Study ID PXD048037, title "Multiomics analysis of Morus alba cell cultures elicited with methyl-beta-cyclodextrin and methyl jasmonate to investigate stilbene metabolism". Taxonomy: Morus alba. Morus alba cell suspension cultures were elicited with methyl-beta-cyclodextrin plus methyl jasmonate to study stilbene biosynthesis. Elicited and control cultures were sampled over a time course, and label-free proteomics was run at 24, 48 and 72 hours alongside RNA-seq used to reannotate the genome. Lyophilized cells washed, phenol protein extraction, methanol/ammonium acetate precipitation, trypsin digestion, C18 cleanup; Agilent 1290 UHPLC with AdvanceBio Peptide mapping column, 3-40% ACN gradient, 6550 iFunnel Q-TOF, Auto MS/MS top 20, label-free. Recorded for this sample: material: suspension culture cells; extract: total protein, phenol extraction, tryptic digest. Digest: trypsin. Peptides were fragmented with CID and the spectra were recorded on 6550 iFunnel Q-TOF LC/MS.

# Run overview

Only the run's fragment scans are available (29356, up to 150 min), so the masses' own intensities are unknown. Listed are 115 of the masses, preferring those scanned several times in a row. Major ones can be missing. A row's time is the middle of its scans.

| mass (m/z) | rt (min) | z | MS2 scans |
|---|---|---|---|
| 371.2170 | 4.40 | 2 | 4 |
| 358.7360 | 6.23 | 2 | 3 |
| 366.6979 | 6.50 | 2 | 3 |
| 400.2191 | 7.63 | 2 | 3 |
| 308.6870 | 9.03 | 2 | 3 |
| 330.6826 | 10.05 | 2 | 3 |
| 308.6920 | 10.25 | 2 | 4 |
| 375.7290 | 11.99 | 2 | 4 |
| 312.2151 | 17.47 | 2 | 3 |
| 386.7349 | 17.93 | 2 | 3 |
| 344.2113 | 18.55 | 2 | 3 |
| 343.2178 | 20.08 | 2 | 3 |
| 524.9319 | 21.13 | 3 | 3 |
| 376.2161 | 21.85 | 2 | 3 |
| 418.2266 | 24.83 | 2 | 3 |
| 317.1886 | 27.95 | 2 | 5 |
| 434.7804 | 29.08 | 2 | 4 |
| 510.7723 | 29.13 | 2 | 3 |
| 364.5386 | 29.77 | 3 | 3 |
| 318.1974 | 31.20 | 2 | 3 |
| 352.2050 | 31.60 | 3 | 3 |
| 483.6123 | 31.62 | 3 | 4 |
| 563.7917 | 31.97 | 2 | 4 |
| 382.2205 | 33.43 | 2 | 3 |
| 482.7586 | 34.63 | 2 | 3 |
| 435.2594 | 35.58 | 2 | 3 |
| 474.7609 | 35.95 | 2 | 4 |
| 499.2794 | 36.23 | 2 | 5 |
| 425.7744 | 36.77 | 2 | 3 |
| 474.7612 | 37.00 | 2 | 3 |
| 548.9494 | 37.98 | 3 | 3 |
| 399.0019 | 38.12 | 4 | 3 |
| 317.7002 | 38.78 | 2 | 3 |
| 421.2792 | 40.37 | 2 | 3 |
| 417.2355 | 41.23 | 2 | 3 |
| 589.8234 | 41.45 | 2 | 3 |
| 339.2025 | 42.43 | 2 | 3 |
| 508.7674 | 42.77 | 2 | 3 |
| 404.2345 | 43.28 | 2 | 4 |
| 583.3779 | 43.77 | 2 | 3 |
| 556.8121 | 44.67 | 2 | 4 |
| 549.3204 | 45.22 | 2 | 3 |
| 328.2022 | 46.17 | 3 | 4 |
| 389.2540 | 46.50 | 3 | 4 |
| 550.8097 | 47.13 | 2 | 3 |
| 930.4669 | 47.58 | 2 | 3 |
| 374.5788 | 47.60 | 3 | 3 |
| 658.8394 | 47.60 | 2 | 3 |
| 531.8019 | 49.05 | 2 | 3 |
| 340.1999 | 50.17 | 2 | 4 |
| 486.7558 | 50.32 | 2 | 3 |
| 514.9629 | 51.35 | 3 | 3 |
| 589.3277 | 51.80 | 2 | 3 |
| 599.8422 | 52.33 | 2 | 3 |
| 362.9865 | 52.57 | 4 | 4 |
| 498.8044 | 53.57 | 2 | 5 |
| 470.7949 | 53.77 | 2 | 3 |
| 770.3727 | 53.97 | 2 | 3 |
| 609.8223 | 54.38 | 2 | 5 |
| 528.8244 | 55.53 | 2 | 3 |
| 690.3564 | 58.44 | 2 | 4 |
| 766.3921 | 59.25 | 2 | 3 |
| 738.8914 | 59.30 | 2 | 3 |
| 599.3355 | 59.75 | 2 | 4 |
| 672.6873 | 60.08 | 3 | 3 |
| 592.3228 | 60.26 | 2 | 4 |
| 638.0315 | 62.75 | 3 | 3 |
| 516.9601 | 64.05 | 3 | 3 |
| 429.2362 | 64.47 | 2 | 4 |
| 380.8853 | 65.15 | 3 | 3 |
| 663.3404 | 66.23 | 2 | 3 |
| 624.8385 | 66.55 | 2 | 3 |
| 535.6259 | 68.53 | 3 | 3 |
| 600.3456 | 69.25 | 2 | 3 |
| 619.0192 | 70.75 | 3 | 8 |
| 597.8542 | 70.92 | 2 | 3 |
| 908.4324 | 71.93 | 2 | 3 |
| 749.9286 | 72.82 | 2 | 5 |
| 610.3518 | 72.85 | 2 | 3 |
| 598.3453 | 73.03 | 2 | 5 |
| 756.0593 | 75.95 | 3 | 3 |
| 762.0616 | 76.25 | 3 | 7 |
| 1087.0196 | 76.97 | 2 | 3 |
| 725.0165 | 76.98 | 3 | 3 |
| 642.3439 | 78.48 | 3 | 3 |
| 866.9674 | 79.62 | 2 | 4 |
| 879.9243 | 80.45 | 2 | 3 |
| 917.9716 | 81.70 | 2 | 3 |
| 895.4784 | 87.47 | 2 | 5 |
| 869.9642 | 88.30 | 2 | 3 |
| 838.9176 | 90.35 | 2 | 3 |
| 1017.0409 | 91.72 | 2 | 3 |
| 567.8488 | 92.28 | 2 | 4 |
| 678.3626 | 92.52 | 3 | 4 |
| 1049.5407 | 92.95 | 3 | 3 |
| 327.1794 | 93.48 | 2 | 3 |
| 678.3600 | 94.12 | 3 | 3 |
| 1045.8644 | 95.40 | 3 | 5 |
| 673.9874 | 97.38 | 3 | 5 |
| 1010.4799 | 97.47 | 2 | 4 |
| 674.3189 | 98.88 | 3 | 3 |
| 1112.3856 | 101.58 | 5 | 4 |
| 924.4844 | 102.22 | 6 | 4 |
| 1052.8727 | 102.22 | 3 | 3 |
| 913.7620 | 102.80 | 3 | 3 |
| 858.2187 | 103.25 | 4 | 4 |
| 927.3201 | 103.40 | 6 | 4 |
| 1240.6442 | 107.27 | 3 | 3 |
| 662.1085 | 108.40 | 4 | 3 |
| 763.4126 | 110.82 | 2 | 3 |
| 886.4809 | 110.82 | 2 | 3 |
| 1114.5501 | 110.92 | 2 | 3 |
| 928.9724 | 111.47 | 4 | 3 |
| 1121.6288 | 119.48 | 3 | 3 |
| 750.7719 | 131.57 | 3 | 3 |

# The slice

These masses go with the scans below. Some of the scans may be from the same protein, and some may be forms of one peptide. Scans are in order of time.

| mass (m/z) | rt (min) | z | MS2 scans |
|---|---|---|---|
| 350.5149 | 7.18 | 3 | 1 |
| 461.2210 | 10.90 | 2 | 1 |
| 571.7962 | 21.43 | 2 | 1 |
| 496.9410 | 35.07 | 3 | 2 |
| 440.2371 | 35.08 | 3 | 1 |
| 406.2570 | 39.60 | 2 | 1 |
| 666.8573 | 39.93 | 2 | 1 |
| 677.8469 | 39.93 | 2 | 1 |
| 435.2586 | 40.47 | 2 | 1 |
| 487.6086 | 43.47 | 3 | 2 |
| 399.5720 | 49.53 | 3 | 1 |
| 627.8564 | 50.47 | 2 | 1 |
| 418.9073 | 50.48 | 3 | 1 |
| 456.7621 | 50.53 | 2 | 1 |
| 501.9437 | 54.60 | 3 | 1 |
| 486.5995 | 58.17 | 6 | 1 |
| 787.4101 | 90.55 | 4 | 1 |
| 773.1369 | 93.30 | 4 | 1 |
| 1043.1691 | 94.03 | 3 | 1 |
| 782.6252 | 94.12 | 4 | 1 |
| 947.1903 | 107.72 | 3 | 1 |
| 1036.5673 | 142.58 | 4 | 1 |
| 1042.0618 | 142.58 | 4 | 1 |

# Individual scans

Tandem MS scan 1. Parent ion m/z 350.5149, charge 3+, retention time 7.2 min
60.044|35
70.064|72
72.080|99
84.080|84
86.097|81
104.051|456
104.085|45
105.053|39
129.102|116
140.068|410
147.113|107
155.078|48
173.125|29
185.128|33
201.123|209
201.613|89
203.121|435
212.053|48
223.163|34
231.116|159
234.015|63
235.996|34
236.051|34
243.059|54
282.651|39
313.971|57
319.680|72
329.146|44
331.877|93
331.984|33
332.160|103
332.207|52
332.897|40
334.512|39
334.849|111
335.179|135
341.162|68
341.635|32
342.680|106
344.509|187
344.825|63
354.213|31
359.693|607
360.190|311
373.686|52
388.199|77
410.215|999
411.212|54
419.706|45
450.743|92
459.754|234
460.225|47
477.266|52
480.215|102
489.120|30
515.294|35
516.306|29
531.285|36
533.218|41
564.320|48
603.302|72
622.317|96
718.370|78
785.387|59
Labelled peaks: 60.04 [imm S]; 70.06 [imm P]; 72.08 [imm V]; 84.08 [imm K-NH3]; 104.05 [imm M]; 105.05 [imm M M+1]; 129.10 [y1-H2O]; 147.11 [y1]; 201.12 [int(VT)]; 203.12 [a2]; 231.12 [b2]; 282.65 [y5++]; 332.16 [b3]; 344.51 [prec-H2O+++]; 359.69 [y7++]; 410.22 [y8++]; 411.21 [b4-H2O]; 450.74 [y9-H2O++]; 459.75 [y9++]; 477.27 [y4]; 603.30 [y6-H2O]; 718.37 [y7]
Possible identities:
- MVTPGSDSKK (confident)

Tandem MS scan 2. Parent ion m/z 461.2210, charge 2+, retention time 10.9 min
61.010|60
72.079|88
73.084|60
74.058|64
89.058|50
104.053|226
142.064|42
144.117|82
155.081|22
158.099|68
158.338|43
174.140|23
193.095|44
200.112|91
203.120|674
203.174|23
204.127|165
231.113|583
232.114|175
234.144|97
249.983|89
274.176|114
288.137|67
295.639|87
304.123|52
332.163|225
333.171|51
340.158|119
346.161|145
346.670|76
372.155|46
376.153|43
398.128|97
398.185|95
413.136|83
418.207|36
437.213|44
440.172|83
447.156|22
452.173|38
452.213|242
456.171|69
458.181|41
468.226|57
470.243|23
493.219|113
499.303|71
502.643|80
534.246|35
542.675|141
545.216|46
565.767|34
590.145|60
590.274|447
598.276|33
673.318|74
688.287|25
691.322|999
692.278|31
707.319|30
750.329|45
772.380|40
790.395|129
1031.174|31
Against scan 1, the neutral mass is about 128.10 Da lighter. The peaks in common include scan 1's b2 and b3. Shifted by that mass, divided by the ion's charge: that scan's y7 to 590.27 (y6 here), y7++ to 295.64 (y6++ here), y8++ to 346.16 (y7++ here).
Labelled peaks: 72.08 [imm V]; 74.06 [imm T]; 104.05 [imm M]; 155.08 [int(PG)]; 203.12 [a2]; 231.11 [b2]; 234.14 [y2]; 295.64 [y6++]; 332.16 [b3]; 346.16 [y7++]; 452.21 [prec-H2O++]; 468.23 [b5-H2O]; 493.22 [y5]; 590.27 [y6]; 673.32 [y7-H2O]; 688.29 [b7]; 691.32 [y7]; 772.38 [y8-H2O]; 790.40 [y8]
Possible identities:
- MVTPGSDSK (fairly confident)

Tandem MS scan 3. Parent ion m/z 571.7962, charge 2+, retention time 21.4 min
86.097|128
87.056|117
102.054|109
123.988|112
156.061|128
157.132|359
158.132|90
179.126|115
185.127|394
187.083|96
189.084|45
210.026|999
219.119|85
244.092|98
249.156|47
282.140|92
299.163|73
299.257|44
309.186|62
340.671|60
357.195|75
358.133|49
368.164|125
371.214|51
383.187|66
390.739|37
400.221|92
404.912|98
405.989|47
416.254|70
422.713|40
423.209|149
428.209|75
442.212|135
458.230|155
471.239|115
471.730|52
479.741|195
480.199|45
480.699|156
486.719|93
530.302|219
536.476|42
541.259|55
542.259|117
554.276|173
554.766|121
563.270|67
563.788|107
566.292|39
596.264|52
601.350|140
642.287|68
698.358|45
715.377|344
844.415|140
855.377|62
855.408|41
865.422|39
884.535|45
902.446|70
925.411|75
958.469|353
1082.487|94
Labelled peaks: 86.10 [imm L/I]; 102.05 [imm E]; 157.13 [a2]; 185.13 [b2]; 282.14 [b3-NH3]; 299.16 [b3]; 358.13 [int(NEN)]; 416.25 [y4]; 422.71 [y8++]; 428.21 [b4]; 479.74 [y9++]; 530.30 [y5]; 542.26 [b5]; 596.26 [b6-NH3]; 601.35 [y6]; 698.36 [y7-NH3]; 715.38 [y7]; 844.42 [y8]; 958.47 [y9]
Possible identities:
- AINENANGLAR (fairly confident)

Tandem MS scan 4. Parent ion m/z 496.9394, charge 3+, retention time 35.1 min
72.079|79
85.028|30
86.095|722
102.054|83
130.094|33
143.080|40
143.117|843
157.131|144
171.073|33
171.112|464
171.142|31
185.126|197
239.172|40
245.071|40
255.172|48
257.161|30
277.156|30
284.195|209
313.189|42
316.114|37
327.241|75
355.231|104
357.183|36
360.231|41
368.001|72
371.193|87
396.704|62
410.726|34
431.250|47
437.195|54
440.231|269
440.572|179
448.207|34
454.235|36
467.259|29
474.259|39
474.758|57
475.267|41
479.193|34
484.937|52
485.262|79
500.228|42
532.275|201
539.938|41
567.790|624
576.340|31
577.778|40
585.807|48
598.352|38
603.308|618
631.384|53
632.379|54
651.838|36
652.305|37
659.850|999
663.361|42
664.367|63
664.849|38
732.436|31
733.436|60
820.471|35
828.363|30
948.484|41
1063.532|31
Labelled peaks: 86.10 [imm L/I]; 102.05 [imm E]; 143.08 [int(AA)]; 143.12 [a2]; 157.13 [int(LA-CO)]; 171.11 [b2]; 185.13 [int(LA)]; 284.20 [b3]; 316.11 [int(ADE)]; 355.23 [b4]; 360.23 [y3]; 371.19 [int(LAAD)]; 474.76 [y9++]; 532.28 [y10++]; 567.79 [y11++]; 603.31 [y12++]; 631.38 [y6]; 659.85 [y13++]; 732.44 [y7]; 1063.53 [y10]
Possible identities:
- GILAADESTGTIGKR (confident)

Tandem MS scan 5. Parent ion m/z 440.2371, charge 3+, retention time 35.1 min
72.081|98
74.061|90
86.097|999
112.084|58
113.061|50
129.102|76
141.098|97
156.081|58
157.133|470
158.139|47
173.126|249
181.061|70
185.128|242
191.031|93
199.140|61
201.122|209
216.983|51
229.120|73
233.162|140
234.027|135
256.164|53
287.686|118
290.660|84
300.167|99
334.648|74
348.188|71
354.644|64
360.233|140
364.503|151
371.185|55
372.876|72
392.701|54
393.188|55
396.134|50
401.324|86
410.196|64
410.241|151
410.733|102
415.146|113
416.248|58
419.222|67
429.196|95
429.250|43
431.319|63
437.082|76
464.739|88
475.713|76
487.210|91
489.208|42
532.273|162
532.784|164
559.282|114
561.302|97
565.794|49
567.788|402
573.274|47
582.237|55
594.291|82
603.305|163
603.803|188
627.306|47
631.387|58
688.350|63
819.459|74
Relative to scan 4, the neutral mass is about 170.11 Da lighter. The peaks in common include that scan's y3, y6, y10++, y11++ and y12++. Shifted by that mass: scan 4's b4 to 185.13 (b2 here).
Labelled peaks: 74.06 [imm T]; 86.10 [imm L/I]; 157.13 [a2]; 185.13 [b2]; 256.16 [b3]; 287.69 [y5++]; 360.23 [y3]; 371.19 [b4]; 410.24 [y8++]; 532.27 [y10++]; 559.28 [y11-NH3++]; 567.79 [y11++]; 603.31 [y12++]; 603.80 [y12++ M+1]; 631.39 [y6]; 819.46 [y8]
Possible identities:
- LAADESTGTIGKR (confident)

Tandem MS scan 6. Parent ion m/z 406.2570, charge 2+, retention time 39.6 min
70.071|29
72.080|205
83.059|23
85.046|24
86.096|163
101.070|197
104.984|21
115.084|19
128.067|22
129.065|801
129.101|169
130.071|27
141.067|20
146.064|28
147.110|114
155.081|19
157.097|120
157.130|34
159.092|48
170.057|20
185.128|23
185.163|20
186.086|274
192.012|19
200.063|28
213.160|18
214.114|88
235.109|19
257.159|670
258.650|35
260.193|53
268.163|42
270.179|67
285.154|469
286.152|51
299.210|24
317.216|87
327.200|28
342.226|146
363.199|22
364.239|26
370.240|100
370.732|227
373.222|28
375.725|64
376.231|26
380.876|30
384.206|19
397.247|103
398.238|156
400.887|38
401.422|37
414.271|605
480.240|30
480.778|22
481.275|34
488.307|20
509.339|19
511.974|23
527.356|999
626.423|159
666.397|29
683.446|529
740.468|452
Labelled peaks: 72.08 [imm V]; 86.10 [imm L/I]; 101.07 [a2]; 129.07 [b2]; 129.10 [y1-H2O]; 155.08 [int(PG)]; 157.10 [int(GV)]; 185.16 [int(VL-CO)]; 186.09 [b3]; 213.16 [int(VL)]; 257.16 [a4]; 260.19 [y2]; 268.16 [int(LPG)]; 270.18 [int(GVL)]; 285.15 [b4]; 317.22 [y3]; 327.20 [int(GGVL)]; 342.23 [y7++]; 370.73 [y8++]; 397.25 [prec-H2O++]; 398.24 [b5]; 414.27 [y4]; 527.36 [y5]; 626.42 [y6]; 683.45 [y7]; 740.47 [y8]
Possible identities:
- AGGVLPGIK (confident)

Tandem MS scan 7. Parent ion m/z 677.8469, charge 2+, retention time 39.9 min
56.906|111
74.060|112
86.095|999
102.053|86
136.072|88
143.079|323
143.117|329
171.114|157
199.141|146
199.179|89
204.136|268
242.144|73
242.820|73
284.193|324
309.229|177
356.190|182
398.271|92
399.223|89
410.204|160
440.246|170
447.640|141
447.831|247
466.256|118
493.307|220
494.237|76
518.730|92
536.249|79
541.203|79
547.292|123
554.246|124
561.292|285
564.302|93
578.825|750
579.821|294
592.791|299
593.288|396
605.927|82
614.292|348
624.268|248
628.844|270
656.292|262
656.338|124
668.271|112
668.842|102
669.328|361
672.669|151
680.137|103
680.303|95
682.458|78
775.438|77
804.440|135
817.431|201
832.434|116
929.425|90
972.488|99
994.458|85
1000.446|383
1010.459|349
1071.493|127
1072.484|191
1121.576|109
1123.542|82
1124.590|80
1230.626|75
Labelled peaks: 74.06 [imm T]; 86.10 [imm L/I]; 143.12 [a2]; 171.11 [b2]; 204.14 [y2]; 284.19 [b3]; 536.25 [y11++]; 592.79 [y12++]; 593.29 [y12++ M+1]; 668.84 [prec-H2O++]; 669.33 [prec-NH3++]; 929.43 [y9]; 1000.45 [y10]; 1071.49 [y11]
Possible identities:
- GILAADESTGTIGK with a sodium ion in place of a proton (+21.982 Da) (unlocalised) (tentative)

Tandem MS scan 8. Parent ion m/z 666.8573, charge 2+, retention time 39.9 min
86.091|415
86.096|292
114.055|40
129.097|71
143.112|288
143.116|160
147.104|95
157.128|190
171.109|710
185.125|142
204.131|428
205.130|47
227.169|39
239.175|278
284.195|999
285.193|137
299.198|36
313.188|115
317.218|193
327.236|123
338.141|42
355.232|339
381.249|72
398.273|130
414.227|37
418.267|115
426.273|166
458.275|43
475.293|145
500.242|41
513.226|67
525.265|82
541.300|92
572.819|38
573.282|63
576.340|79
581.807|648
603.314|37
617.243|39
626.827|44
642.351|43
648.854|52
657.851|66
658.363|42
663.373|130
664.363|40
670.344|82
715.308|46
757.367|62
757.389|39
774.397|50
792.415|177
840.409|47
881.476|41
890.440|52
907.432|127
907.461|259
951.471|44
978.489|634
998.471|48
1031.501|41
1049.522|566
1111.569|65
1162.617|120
Against scan 4, this peptide measures about 156.10 Da lighter. The peaks in common include that scan's b2, b3 and b4. Shifted by that mass, divided by the ion's charge: scan 4's y3 to 204.13 (y2 here), y6 to 475.29 (y5 here), y7 to 576.34 (y6 here), y10 to 907.43 (y9 here), y12++ to 525.27 (y11++ here).
Labelled peaks: 86.10 [imm L/I]; 143.12 [a2]; 171.11 [b2]; 204.13 [y2]; 284.20 [b3]; 317.22 [y3]; 355.23 [b4]; 418.27 [y4]; 426.27 [b5]; 475.29 [y5]; 525.27 [y11++]; 541.30 [b6]; 573.28 [y12-NH3++]; 576.34 [y6]; 581.81 [y12++]; 642.35 [a7]; 657.85 [prec-H2O++]; 663.37 [y7]; 670.34 [b7]; 757.37 [b8]; 774.40 [y8-H2O]; 792.42 [y8]; 840.41 [b9-H2O]; 907.43 [y9]; 978.49 [y10]; 998.47 [b11-H2O]; 1031.50 [y11-H2O]; 1049.52 [y11]; 1111.57 [b12-H2O]; 1162.62 [y12]
Possible identities:
- GILAADESTGTIGK (confident)

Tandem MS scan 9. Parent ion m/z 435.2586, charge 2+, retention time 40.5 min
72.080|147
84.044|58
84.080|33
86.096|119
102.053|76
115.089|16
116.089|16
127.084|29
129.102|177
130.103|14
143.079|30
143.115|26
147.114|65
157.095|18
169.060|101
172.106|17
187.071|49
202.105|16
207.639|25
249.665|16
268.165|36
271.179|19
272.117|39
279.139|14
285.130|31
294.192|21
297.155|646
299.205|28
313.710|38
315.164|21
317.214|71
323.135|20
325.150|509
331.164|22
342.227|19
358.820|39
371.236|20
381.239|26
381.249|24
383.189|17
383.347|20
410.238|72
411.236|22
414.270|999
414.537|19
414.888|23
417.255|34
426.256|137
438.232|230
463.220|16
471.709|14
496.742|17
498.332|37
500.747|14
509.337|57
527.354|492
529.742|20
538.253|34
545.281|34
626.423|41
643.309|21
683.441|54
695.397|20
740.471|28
Labelled peaks: 72.08 [imm V]; 84.04 [imm E-H2O]; 84.08 [imm K-NH3]; 86.10 [imm L/I]; 102.05 [a1]; 129.10 [y1-H2O]; 147.11 [y1]; 169.06 [b2-H2O]; 187.07 [b2]; 207.64 [y4++]; 268.17 [int(LPG)]; 313.71 [y6++]; 317.21 [y3]; 325.15 [b4-H2O]; 342.23 [y7++]; 381.25 [int(LPGI)]; 414.27 [y4]; 426.26 [prec-H2O++]; 438.23 [b5-H2O]; 527.35 [y5]; 626.42 [y6]; 683.44 [y7]; 740.47 [y8]
Possible identities:
- EGGVLPGIK (confident)

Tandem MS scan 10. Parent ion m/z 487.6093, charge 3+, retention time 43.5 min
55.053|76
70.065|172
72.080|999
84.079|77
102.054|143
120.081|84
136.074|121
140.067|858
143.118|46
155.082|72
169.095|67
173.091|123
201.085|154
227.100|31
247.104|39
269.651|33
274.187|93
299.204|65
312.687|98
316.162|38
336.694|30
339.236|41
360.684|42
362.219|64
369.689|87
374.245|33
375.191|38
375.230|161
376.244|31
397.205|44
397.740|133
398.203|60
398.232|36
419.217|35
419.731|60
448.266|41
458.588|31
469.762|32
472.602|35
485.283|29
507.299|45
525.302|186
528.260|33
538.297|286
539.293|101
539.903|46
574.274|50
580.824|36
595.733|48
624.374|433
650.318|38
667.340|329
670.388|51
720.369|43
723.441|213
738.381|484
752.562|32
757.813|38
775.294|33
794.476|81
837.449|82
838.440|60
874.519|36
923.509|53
Labelled peaks: 70.07 [imm P]; 72.08 [imm V]; 84.08 [imm K-NH3]; 102.05 [imm E]; 136.07 [imm Y]; 169.10 [int(AP)]; 173.09 [int(AE-CO)]; 201.09 [int(AE)]; 227.10 [int(PE)]; 269.65 [y4++]; 274.19 [y2]; 299.20 [b3]; 312.69 [b6++]; 360.68 [y6-H2O++]; 362.22 [b7++]; 369.69 [y6++]; 375.23 [y3]; 397.21 [int(VAPE)]; 397.74 [b8++]; 507.30 [b5-H2O]; 525.30 [b5]; 538.30 [y4]; 624.37 [b6]; 650.32 [y5-NH3]; 667.34 [y5]; 720.37 [y6-H2O]; 723.44 [b7]; 738.38 [y6]; 794.48 [b8]; 837.45 [y7]; 923.51 [b9]
Possible identities:
- KVAPEVVAEYTVR (confident)

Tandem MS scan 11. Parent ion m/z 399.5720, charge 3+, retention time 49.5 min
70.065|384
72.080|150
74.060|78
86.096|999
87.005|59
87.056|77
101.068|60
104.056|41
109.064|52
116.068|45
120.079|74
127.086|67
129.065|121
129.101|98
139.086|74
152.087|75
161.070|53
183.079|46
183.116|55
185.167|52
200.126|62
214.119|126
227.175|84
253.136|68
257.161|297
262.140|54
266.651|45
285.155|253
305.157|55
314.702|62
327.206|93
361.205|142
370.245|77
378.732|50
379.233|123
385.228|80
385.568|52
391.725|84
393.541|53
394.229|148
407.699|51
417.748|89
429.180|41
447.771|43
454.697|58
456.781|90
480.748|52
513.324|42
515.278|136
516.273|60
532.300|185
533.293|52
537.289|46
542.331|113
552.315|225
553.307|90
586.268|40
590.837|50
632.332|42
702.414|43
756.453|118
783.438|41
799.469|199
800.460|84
Against scan 6, this peptide measures about 385.19 Da heavier. Shared peaks include that scan's b2 and b4. Shifted by that mass: scan 6's y3 to 702.41 (y6 here), y4 to 799.47 (y7 here).
Labelled peaks: 70.07 [imm P]; 72.08 [imm V]; 74.06 [y1++]; 86.10 [imm L/I]; 129.07 [b2]; 129.10 [y1-H2O]; 214.12 [int(GGV)]; 257.16 [a4]; 262.14 [y2]; 285.16 [b4]; 361.21 [y3]; 391.73 [y7-NH3++]; 447.77 [y8-H2O++]; 456.78 [y8++]; 515.28 [y4-NH3]; 532.30 [y4]; 552.32 [b7]; 702.41 [y6]; 799.47 [y7]
Possible identities:
- AGGVLPGIK[+43.0058]VDK (fairly confident)

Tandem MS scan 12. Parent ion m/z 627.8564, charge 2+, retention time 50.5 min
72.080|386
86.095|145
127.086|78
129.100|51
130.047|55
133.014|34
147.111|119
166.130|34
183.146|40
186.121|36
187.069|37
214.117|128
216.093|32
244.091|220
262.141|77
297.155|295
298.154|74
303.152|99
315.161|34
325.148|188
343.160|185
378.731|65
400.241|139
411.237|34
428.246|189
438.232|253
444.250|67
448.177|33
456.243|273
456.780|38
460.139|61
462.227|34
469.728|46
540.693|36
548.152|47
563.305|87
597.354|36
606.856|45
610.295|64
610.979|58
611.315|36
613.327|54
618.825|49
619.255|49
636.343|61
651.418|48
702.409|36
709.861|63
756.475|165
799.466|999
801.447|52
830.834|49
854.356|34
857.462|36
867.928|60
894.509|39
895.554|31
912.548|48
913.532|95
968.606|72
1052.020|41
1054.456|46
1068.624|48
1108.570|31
Relative to scan 9, this peptide measures about 385.20 Da heavier. Recurring here: that scan's b2 and y1. Moved by the same mass, divided by the ion's charge: scan 9's y3 to 702.41 (y6 here), y4 to 799.47 (y7 here), y4++ to 400.24 (y7++ here), y5 to 912.55 (y8 here), y7 to 1068.62 (y10 here).
Labelled peaks: 72.08 [imm V]; 86.10 [imm L/I]; 147.11 [y1]; 187.07 [b2]; 214.12 [int(GGV)]; 244.09 [b3]; 262.14 [y2]; 325.15 [b4-H2O]; 343.16 [b4]; 400.24 [y7++]; 428.25 [a5]; 438.23 [b5-H2O]; 456.24 [b5]; 456.78 [y8++]; 702.41 [y6]; 799.47 [y7]; 894.51 [b9]; 912.55 [y8]; 1068.62 [y10]
Possible identities:
- EGGVLPGIK[+43.0058]VDK (fairly confident)

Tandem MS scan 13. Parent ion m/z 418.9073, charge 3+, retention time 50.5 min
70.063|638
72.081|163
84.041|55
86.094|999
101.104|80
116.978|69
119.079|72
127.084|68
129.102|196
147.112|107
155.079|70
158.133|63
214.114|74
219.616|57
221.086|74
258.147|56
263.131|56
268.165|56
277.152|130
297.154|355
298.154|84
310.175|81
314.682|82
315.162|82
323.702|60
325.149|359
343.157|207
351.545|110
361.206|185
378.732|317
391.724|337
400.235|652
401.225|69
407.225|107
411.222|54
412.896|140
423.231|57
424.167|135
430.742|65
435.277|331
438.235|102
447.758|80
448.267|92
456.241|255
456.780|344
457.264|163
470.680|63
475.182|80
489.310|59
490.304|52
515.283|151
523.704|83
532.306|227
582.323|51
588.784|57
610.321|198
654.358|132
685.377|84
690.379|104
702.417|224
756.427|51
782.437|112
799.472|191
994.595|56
The same neutral mass as scan 12, at another charge and at about the same time. Recurring here: scan 12's b4, b5, y1, y6, y7, y7++ and y8++.
Labelled peaks: 70.06 [imm P]; 72.08 [imm V]; 86.09 [imm L/I]; 129.10 [y1-H2O]; 147.11 [y1]; 155.08 [int(PG)]; 258.15 [y4-NH3++]; 268.17 [int(LPG)]; 314.68 [y5-NH3++]; 325.15 [b4-H2O]; 343.16 [b4]; 361.21 [y3]; 391.72 [y7-NH3++]; 400.24 [y7++]; 412.90 [prec-H2O+++]; 438.24 [b5-H2O]; 447.76 [b9++]; 448.27 [y8-NH3++]; 456.24 [b5]; 456.78 [y8++]; 515.28 [y4-NH3]; 532.31 [y4]; 582.32 [a7]; 610.32 [b7]; 685.38 [y6-NH3]; 702.42 [y6]; 782.44 [y7-NH3]; 799.47 [y7]; 994.60 [y9-NH3]
Possible identities:
- EGGVLPGIK[+43.0058]VDK (fairly confident)

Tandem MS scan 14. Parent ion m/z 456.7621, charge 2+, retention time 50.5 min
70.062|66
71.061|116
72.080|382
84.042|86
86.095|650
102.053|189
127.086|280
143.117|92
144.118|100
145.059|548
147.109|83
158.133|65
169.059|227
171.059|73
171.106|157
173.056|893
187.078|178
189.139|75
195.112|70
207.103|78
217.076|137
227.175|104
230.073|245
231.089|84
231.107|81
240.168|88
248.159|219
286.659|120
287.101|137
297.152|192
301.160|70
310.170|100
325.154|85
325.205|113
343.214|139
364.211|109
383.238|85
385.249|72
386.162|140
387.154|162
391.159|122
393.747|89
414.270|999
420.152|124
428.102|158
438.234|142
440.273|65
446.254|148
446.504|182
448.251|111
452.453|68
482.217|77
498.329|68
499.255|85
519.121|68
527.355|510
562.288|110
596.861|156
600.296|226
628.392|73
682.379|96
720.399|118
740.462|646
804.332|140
Relative to scan 9, the neutral mass is about 43.01 Da heavier. Shared peaks include that scan's y4, y5 and y8. Shifted by that mass: scan 9's b2 to 230.07.
Labelled peaks: 70.06 [imm P]; 72.08 [imm V]; 86.10 [imm L/I]; 145.06 [a1]; 173.06 [b1]; 230.07 [b2]; 287.10 [b3]; 386.16 [b4]; 414.27 [y4]; 448.25 [prec-NH3++]; 499.26 [b5]; 527.36 [y5]; 740.46 [y8]
Possible identities:
- [+43.0058]-EGGVLPGIK (fairly confident)

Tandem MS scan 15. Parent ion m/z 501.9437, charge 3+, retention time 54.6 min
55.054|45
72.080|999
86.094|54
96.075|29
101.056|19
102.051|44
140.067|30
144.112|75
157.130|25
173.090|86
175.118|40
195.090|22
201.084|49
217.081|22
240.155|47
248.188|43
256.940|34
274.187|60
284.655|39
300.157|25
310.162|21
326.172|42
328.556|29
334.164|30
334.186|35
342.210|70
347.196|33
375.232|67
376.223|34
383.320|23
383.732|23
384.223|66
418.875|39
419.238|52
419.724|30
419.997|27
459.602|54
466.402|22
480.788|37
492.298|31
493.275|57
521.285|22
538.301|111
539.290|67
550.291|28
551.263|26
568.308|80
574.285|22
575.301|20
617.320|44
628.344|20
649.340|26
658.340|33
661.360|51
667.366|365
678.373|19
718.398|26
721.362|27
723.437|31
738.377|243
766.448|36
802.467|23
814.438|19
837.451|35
Against scan 10, this peptide measures about 43.00 Da heavier. The peaks in common include that scan's y2, y3, y4, y6 and y7. Shifted by that mass, divided by the ion's charge: that scan's b3 to 342.21, b5 to 568.31, b6 to 667.37, b6++ to 334.19, b7 to 766.45.
Labelled peaks: 72.08 [imm V]; 144.11 [a1]; 173.09 [int(AE-CO)]; 175.12 [y1]; 201.08 [int(AE)]; 274.19 [y2]; 284.66 [b5++]; 334.19 [b6++]; 342.21 [b3]; 375.23 [y3]; 383.73 [b7++]; 419.24 [b8++]; 538.30 [y4]; 550.29 [b5-H2O]; 568.31 [b5]; 617.32 [y11++]; 649.34 [y5-H2O]; 658.34 [y12-NH3++]; 667.37 [b6]; 721.36 [y6-NH3]; 738.38 [y6]; 766.45 [b7]; 837.45 [y7]
Possible identities:
- K[+43.0058]VAPEVVAEYTVR (leaning)
- [+43.0058]-KVAPEVVAEYTVR (doubtful)
The doubt is over which residue is modified.

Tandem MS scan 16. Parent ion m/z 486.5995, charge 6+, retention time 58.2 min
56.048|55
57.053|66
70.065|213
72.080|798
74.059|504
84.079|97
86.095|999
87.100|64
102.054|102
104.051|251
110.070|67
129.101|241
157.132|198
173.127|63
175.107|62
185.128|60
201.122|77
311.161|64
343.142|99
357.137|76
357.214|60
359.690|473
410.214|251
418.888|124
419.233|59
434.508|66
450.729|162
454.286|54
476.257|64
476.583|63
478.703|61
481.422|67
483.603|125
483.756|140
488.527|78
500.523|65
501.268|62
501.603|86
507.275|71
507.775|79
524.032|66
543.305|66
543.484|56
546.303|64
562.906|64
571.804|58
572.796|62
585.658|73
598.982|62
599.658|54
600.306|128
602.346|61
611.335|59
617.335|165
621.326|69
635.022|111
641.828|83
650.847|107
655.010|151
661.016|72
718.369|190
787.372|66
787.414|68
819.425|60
Relative to scan 1, the neutral mass is about 1865.03 Da heavier. Shared peaks include scan 1's y7, y7++ and y8++.
Labelled peaks: 70.07 [imm P]; 72.08 [imm V]; 74.06 [y1++]; 84.08 [imm K-NH3]; 86.10 [imm L/I]; 87.10 [imm L/I M+1]; 102.05 [imm E]; 104.05 [imm M]; 110.07 [imm H]; 129.10 [y1-H2O]; 157.13 [a2]; 173.13 [int(VT-CO)]; 185.13 [b2]; 201.12 [int(VT)]; 311.16 [y6++]; 343.14 [int(PNM)]; 357.14 [int(PGSD)]; 359.69 [y7++]; 410.21 [y8++]; 450.73 [b8++]; 483.60 [prec-H2O^6]; 483.76 [prec-NH3^6]; 501.27 [y14+++]; 501.60 [y14+++ M+1]; 507.28 [b9++]; 507.78 [b9++ M+1]; 571.80 [b10++]; 600.31 [b11++]; 621.33 [y6]; 641.83 [b12-H2O++]; 650.85 [b12++]; 718.37 [y7]; 787.37 [b7]; 819.43 [y8]
Possible identities:
- ALNDHHVLLEGTLLKPNMVTPGSDSKK (fairly confident)

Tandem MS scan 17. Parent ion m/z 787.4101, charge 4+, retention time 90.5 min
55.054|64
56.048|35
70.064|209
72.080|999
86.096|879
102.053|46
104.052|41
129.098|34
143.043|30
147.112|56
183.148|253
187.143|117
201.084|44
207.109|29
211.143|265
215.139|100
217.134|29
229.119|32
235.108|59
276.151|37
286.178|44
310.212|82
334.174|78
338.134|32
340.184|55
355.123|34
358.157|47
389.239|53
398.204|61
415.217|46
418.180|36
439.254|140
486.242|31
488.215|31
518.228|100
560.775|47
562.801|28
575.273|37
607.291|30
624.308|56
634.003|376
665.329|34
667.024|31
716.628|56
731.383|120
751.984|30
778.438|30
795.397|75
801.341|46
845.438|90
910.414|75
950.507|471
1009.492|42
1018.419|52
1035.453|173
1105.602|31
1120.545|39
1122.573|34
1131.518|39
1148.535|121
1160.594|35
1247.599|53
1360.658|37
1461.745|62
Labelled peaks: 70.06 [imm P]; 72.08 [imm V]; 86.10 [imm L/I]; 102.05 [imm E]; 147.11 [y1]; 183.15 [int(PI-CO)]; 207.11 [a2]; 211.14 [int(PI)]; 229.12 [int(VE)]; 235.11 [b2]; 276.15 [y2]; 310.21 [int(LVP)]; 334.17 [b3]; 340.18 [int(PEI)]; 358.16 [int(DIE)]; 389.24 [y3]; 398.20 [y7++]; 439.25 [int(PIVE)]; 607.29 [b5]; 624.31 [y5-NH3]; 634.00 [y17+++]; 667.02 [y18+++]; 731.38 [y13++]; 795.40 [y7]; 845.44 [y15++]; 910.41 [y8]; 950.51 [y17++]; 1009.49 [y9]; 1018.42 [b9-NH3]; 1035.45 [b9]; 1120.55 [a10]; 1122.57 [y10]; 1131.52 [b10-NH3]; 1148.54 [b10]; 1247.60 [b11]; 1461.75 [y13]
Possible identities:
- YAVIC[+57.0215]QENGLVPIVEPEILVDGPHDIEK (confident)

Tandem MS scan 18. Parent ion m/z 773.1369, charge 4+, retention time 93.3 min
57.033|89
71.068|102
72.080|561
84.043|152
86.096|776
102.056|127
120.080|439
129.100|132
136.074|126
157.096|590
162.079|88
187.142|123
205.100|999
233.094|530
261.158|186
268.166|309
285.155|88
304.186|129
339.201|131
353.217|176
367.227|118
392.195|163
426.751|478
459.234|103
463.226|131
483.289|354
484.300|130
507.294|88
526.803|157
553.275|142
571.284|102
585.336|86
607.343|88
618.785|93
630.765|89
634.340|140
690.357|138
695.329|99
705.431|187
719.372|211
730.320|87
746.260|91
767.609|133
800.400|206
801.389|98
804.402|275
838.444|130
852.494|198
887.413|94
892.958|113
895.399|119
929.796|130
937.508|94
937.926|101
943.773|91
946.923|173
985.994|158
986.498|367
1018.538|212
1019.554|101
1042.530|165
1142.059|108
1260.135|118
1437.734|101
Labelled peaks: 72.08 [imm V]; 84.04 [imm E-H2O]; 86.10 [imm L/I]; 102.06 [imm E]; 120.08 [imm F]; 129.10 [y1-H2O]; 205.10 [a2]; 233.09 [b2]; 261.16 [y2]; 268.17 [int(AVP)]; 339.20 [int(PAAV)]; 392.20 [y3]; 463.23 [y4]; 553.28 [b6-H2O]; 571.28 [b6]; 690.36 [y6]; 804.40 [y7]; 838.44 [b9]; 937.51 [b10]; 937.93 [y18-H2O++]; 946.92 [y18++]; 1018.54 [y9]; 1260.14 [y24++]
Possible identities:
- TMPAAVPAVVFLSGGQSEEEATLNLNAMNK (fairly confident)

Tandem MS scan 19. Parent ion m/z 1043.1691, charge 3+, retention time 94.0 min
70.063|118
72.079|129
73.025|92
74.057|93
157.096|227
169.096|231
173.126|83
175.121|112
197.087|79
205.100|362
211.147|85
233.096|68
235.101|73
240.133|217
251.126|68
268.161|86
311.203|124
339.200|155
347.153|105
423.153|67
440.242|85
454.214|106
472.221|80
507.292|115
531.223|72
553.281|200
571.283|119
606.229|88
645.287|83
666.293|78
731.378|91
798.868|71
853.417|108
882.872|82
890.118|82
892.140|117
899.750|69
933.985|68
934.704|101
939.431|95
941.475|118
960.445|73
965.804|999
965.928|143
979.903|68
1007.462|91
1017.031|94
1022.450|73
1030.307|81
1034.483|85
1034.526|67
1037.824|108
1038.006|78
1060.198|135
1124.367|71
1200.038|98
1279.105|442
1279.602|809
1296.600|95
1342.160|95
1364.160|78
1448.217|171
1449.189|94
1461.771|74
Labelled peaks: 70.06 [imm P]; 72.08 [imm V]; 205.10 [a2]; 233.10 [b2]; 240.13 [int(PAA)]; 339.20 [int(PAAV)]; 454.21 [b5-H2O]; 472.22 [b5]; 507.29 [int(PAAVPA)]; 553.28 [b6-H2O]; 571.28 [b6]; 965.80 [y28+++]; 965.93 [y18++]; 1022.45 [y19++]; 1279.11 [y24++]; 1279.60 [y24++ M+1]; 1364.16 [y26++]; 1448.22 [y28++]
Possible identities:
- TMPAAVPAVVFLSGGQSEEEATLNLNAMNK with a potassium ion in place of a proton (+37.956 Da) (unlocalised) (doubtful)

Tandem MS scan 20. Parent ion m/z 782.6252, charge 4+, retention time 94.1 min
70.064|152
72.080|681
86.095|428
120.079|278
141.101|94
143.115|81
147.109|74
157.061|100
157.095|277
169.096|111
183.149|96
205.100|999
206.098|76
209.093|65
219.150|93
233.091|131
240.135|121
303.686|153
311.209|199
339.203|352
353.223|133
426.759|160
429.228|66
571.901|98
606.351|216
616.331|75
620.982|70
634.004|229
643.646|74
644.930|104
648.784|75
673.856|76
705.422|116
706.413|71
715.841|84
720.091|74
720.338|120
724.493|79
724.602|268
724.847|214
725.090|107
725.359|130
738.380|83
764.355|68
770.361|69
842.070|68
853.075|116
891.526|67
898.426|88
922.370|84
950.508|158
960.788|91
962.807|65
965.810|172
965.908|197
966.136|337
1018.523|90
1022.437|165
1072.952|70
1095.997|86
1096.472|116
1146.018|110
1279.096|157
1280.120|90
Labelled peaks: nothing assigned
Possible identities: none found

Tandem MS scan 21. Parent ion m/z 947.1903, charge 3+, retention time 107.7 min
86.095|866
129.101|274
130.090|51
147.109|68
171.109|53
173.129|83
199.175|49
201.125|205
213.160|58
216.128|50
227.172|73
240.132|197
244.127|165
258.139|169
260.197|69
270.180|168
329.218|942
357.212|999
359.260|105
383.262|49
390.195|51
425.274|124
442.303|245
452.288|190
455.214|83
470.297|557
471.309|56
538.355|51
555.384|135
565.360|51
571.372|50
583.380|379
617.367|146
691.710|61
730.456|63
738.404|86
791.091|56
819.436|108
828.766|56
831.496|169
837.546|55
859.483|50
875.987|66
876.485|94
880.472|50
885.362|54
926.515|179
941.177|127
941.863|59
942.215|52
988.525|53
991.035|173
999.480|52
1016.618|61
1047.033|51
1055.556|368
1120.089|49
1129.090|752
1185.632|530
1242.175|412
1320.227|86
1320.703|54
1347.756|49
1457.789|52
Labelled peaks: 86.10 [imm L/I]; 129.10 [y1-H2O]; 173.13 [a2]; 201.13 [b2]; 213.16 [int(VI)]; 240.13 [b3-H2O]; 244.13 [int(SGV)]; 260.20 [y2]; 270.18 [int(GVI)]; 329.22 [a4]; 357.21 [b4]; 359.26 [y3]; 383.26 [int(GVIL)]; 442.30 [a5]; 452.29 [b5-H2O]; 470.30 [b5]; 555.38 [a6]; 583.38 [b6]; 730.46 [b7]; 819.44 [y15++]; 831.50 [y7]; 859.48 [b8]; 875.99 [y16++]; 876.49 [y16++ M+1]; 926.52 [y17++]; 941.18 [prec-H2O+++]; 988.53 [b9]; 991.04 [y18++]; 1016.62 [y9]; 1047.03 [y19-NH3++]; 1055.56 [y19++]; 1120.09 [y20-H2O++]; 1129.09 [y20++]; 1185.63 [y21++]; 1242.18 [y22++]; 1320.23 [y24++]; 1457.79 [y14-NH3]
Possible identities:
- LSGVILFEETLYQSTAAGKPFVEVLK (confident)

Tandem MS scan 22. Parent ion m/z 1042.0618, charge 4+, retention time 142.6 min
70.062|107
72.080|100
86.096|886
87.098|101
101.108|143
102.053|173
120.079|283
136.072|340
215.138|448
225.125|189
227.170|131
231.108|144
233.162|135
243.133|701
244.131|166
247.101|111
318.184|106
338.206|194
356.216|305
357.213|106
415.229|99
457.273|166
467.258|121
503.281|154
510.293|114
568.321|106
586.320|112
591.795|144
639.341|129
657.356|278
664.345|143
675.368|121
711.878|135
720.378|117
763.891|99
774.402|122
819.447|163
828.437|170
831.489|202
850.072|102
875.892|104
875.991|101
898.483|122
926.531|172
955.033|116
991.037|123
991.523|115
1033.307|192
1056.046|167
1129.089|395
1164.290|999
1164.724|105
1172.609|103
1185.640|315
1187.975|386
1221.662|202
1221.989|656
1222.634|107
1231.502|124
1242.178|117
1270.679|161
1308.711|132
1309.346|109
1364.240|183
Labelled peaks: nothing assigned
Possible identities: unknown

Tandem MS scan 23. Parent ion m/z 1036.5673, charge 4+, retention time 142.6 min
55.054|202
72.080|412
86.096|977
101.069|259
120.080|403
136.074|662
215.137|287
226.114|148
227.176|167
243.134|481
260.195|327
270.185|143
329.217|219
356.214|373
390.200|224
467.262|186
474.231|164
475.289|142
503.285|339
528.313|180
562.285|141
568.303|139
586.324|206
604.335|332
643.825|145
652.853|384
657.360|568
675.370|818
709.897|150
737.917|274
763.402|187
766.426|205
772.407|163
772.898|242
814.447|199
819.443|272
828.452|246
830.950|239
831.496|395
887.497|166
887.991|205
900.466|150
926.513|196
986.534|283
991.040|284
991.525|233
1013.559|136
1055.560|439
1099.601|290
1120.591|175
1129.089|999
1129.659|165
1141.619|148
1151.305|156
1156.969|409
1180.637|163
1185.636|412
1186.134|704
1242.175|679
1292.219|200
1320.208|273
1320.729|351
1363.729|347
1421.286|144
Relative to scan 21, this peptide measures about 1303.69 Da heavier. Shared peaks include scan 21's y15++, y17++, y18++, y19++, y20++, y21++, y22++ and y24++.
Labelled peaks: 72.08 [imm V]; 86.10 [imm L/I]; 101.07 [imm Q]; 120.08 [imm F]; 136.07 [imm Y]; 215.14 [a2]; 227.18 [int(LL)]; 243.13 [b2]; 260.20 [y2]; 356.21 [b3]; 390.20 [int(LFE)]; 467.26 [int(PGALQ)]; 475.29 [a4]; 503.29 [b4]; 586.32 [b5-H2O]; 604.34 [b5]; 657.36 [b6-H2O]; 675.37 [b6]; 737.92 [y14++]; 819.44 [y15++]; 828.45 [y22+++]; 831.50 [y7]; 900.47 [b9]; 926.51 [y17++]; 991.04 [y18++]; 1013.56 [b10]; 1055.56 [y19++]; 1120.59 [y20-NH3++]; 1129.09 [y20++]; 1141.62 [b11]; 1156.97 [y32+++]; 1180.64 [y33+++]; 1185.64 [y21++]; 1186.13 [y21++ M+1]; 1242.18 [y22++]; 1320.21 [y24++]; 1363.73 [y25++]
Possible identities:
- ELLFTAPGALQYLSGVILFEETLYQSTAAGKPFVEVLK (confident)

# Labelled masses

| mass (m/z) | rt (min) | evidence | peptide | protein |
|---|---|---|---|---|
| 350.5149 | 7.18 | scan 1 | MVTPGSDSKK | a variant or close relative of Fructose-bisphosphate aldolase (W9R450) |
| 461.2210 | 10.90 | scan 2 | MVTPGSDSK | a variant or close relative of Fructose-bisphosphate aldolase (W9R450) |
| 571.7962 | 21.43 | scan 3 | AINENANGLAR | Fructose-bisphosphate aldolase (W9R450) |
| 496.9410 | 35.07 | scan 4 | GILAADESTGTIGKR | Fructose-bisphosphate aldolase (W9R450) |
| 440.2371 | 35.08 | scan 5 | LAADESTGTIGKR | Fructose-bisphosphate aldolase (W9R450) |
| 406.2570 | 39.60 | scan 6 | AGGVLPGIK | Fructose-bisphosphate aldolase (W9R450) |
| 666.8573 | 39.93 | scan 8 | GILAADESTGTIGK | Fructose-bisphosphate aldolase (W9R450) |
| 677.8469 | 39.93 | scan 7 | GILAADESTGTIGK and a sodium ion in place of a proton (+21.982 Da), position not fixed by the fragments (only a guess) | Fructose-bisphosphate aldolase (W9R450), if the peptide is right |
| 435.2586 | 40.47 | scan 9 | EGGVLPGIK | a variant or close relative of Fructose-bisphosphate aldolase (W9R450) |
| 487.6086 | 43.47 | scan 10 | KVAPEVVAEYTVR | a variant or close relative of Fructose-bisphosphate aldolase (W9R450) |
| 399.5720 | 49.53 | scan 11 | AGGVLPGIK[+43.0058]VDK | Fructose-bisphosphate aldolase (W9R450) |
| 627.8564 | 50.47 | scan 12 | EGGVLPGIK[+43.0058]VDK | a variant or close relative of Fructose-bisphosphate aldolase (W9R450) |
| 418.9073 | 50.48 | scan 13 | EGGVLPGIK[+43.0058]VDK | a variant or close relative of Fructose-bisphosphate aldolase (W9R450) |
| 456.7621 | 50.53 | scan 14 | [+43.0058]-EGGVLPGIK | a variant or close relative of Fructose-bisphosphate aldolase (W9R450) |
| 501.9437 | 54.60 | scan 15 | K[+43.0058]VAPEVVAEYTVR (site uncertain) | a variant or close relative of Fructose-bisphosphate aldolase (W9R450) |
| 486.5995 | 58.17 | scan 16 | ALNDHHVLLEGTLLKPNMVTPGSDSKK | a variant or close relative of Fructose-bisphosphate aldolase (W9R450) |
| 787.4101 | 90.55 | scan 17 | YAVIC[+57.0215]QENGLVPIVEPEILVDGPHDIEK | Fructose-bisphosphate aldolase (W9R450) |
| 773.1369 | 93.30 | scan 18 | TMPAAVPAVVFLSGGQSEEEATLNLNAMNK | a variant or close relative of Fructose-bisphosphate aldolase (W9R450) |
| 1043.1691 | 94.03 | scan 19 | TMPAAVPAVVFLSGGQSEEEATLNLNAMNK + a potassium ion in place of a proton (+37.956 Da) (site open) (only a guess) | a variant or close relative of Fructose-bisphosphate aldolase (W9R450), if the peptide is right |
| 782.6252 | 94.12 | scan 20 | not assigned | - |
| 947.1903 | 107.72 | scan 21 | LSGVILFEETLYQSTAAGKPFVEVLK | Fructose-bisphosphate aldolase (W9R450) |
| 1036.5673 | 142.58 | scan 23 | ELLFTAPGALQYLSGVILFEETLYQSTAAGKPFVEVLK | a variant or close relative of Fructose-bisphosphate aldolase (W9R450) |
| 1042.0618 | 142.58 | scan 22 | not assigned | - |

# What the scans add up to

- Scans 1, 2, 3, 4, 5, 6, 8, 9, 10, 11, 12, 13, 14, 15, 16, 17, 18, 21 and 23: 16 peptides of Fructose-bisphosphate aldolase (L484_013807, W9R450, Morus notabilis) or of its close relatives. Scans 7 and 19 may belong here too.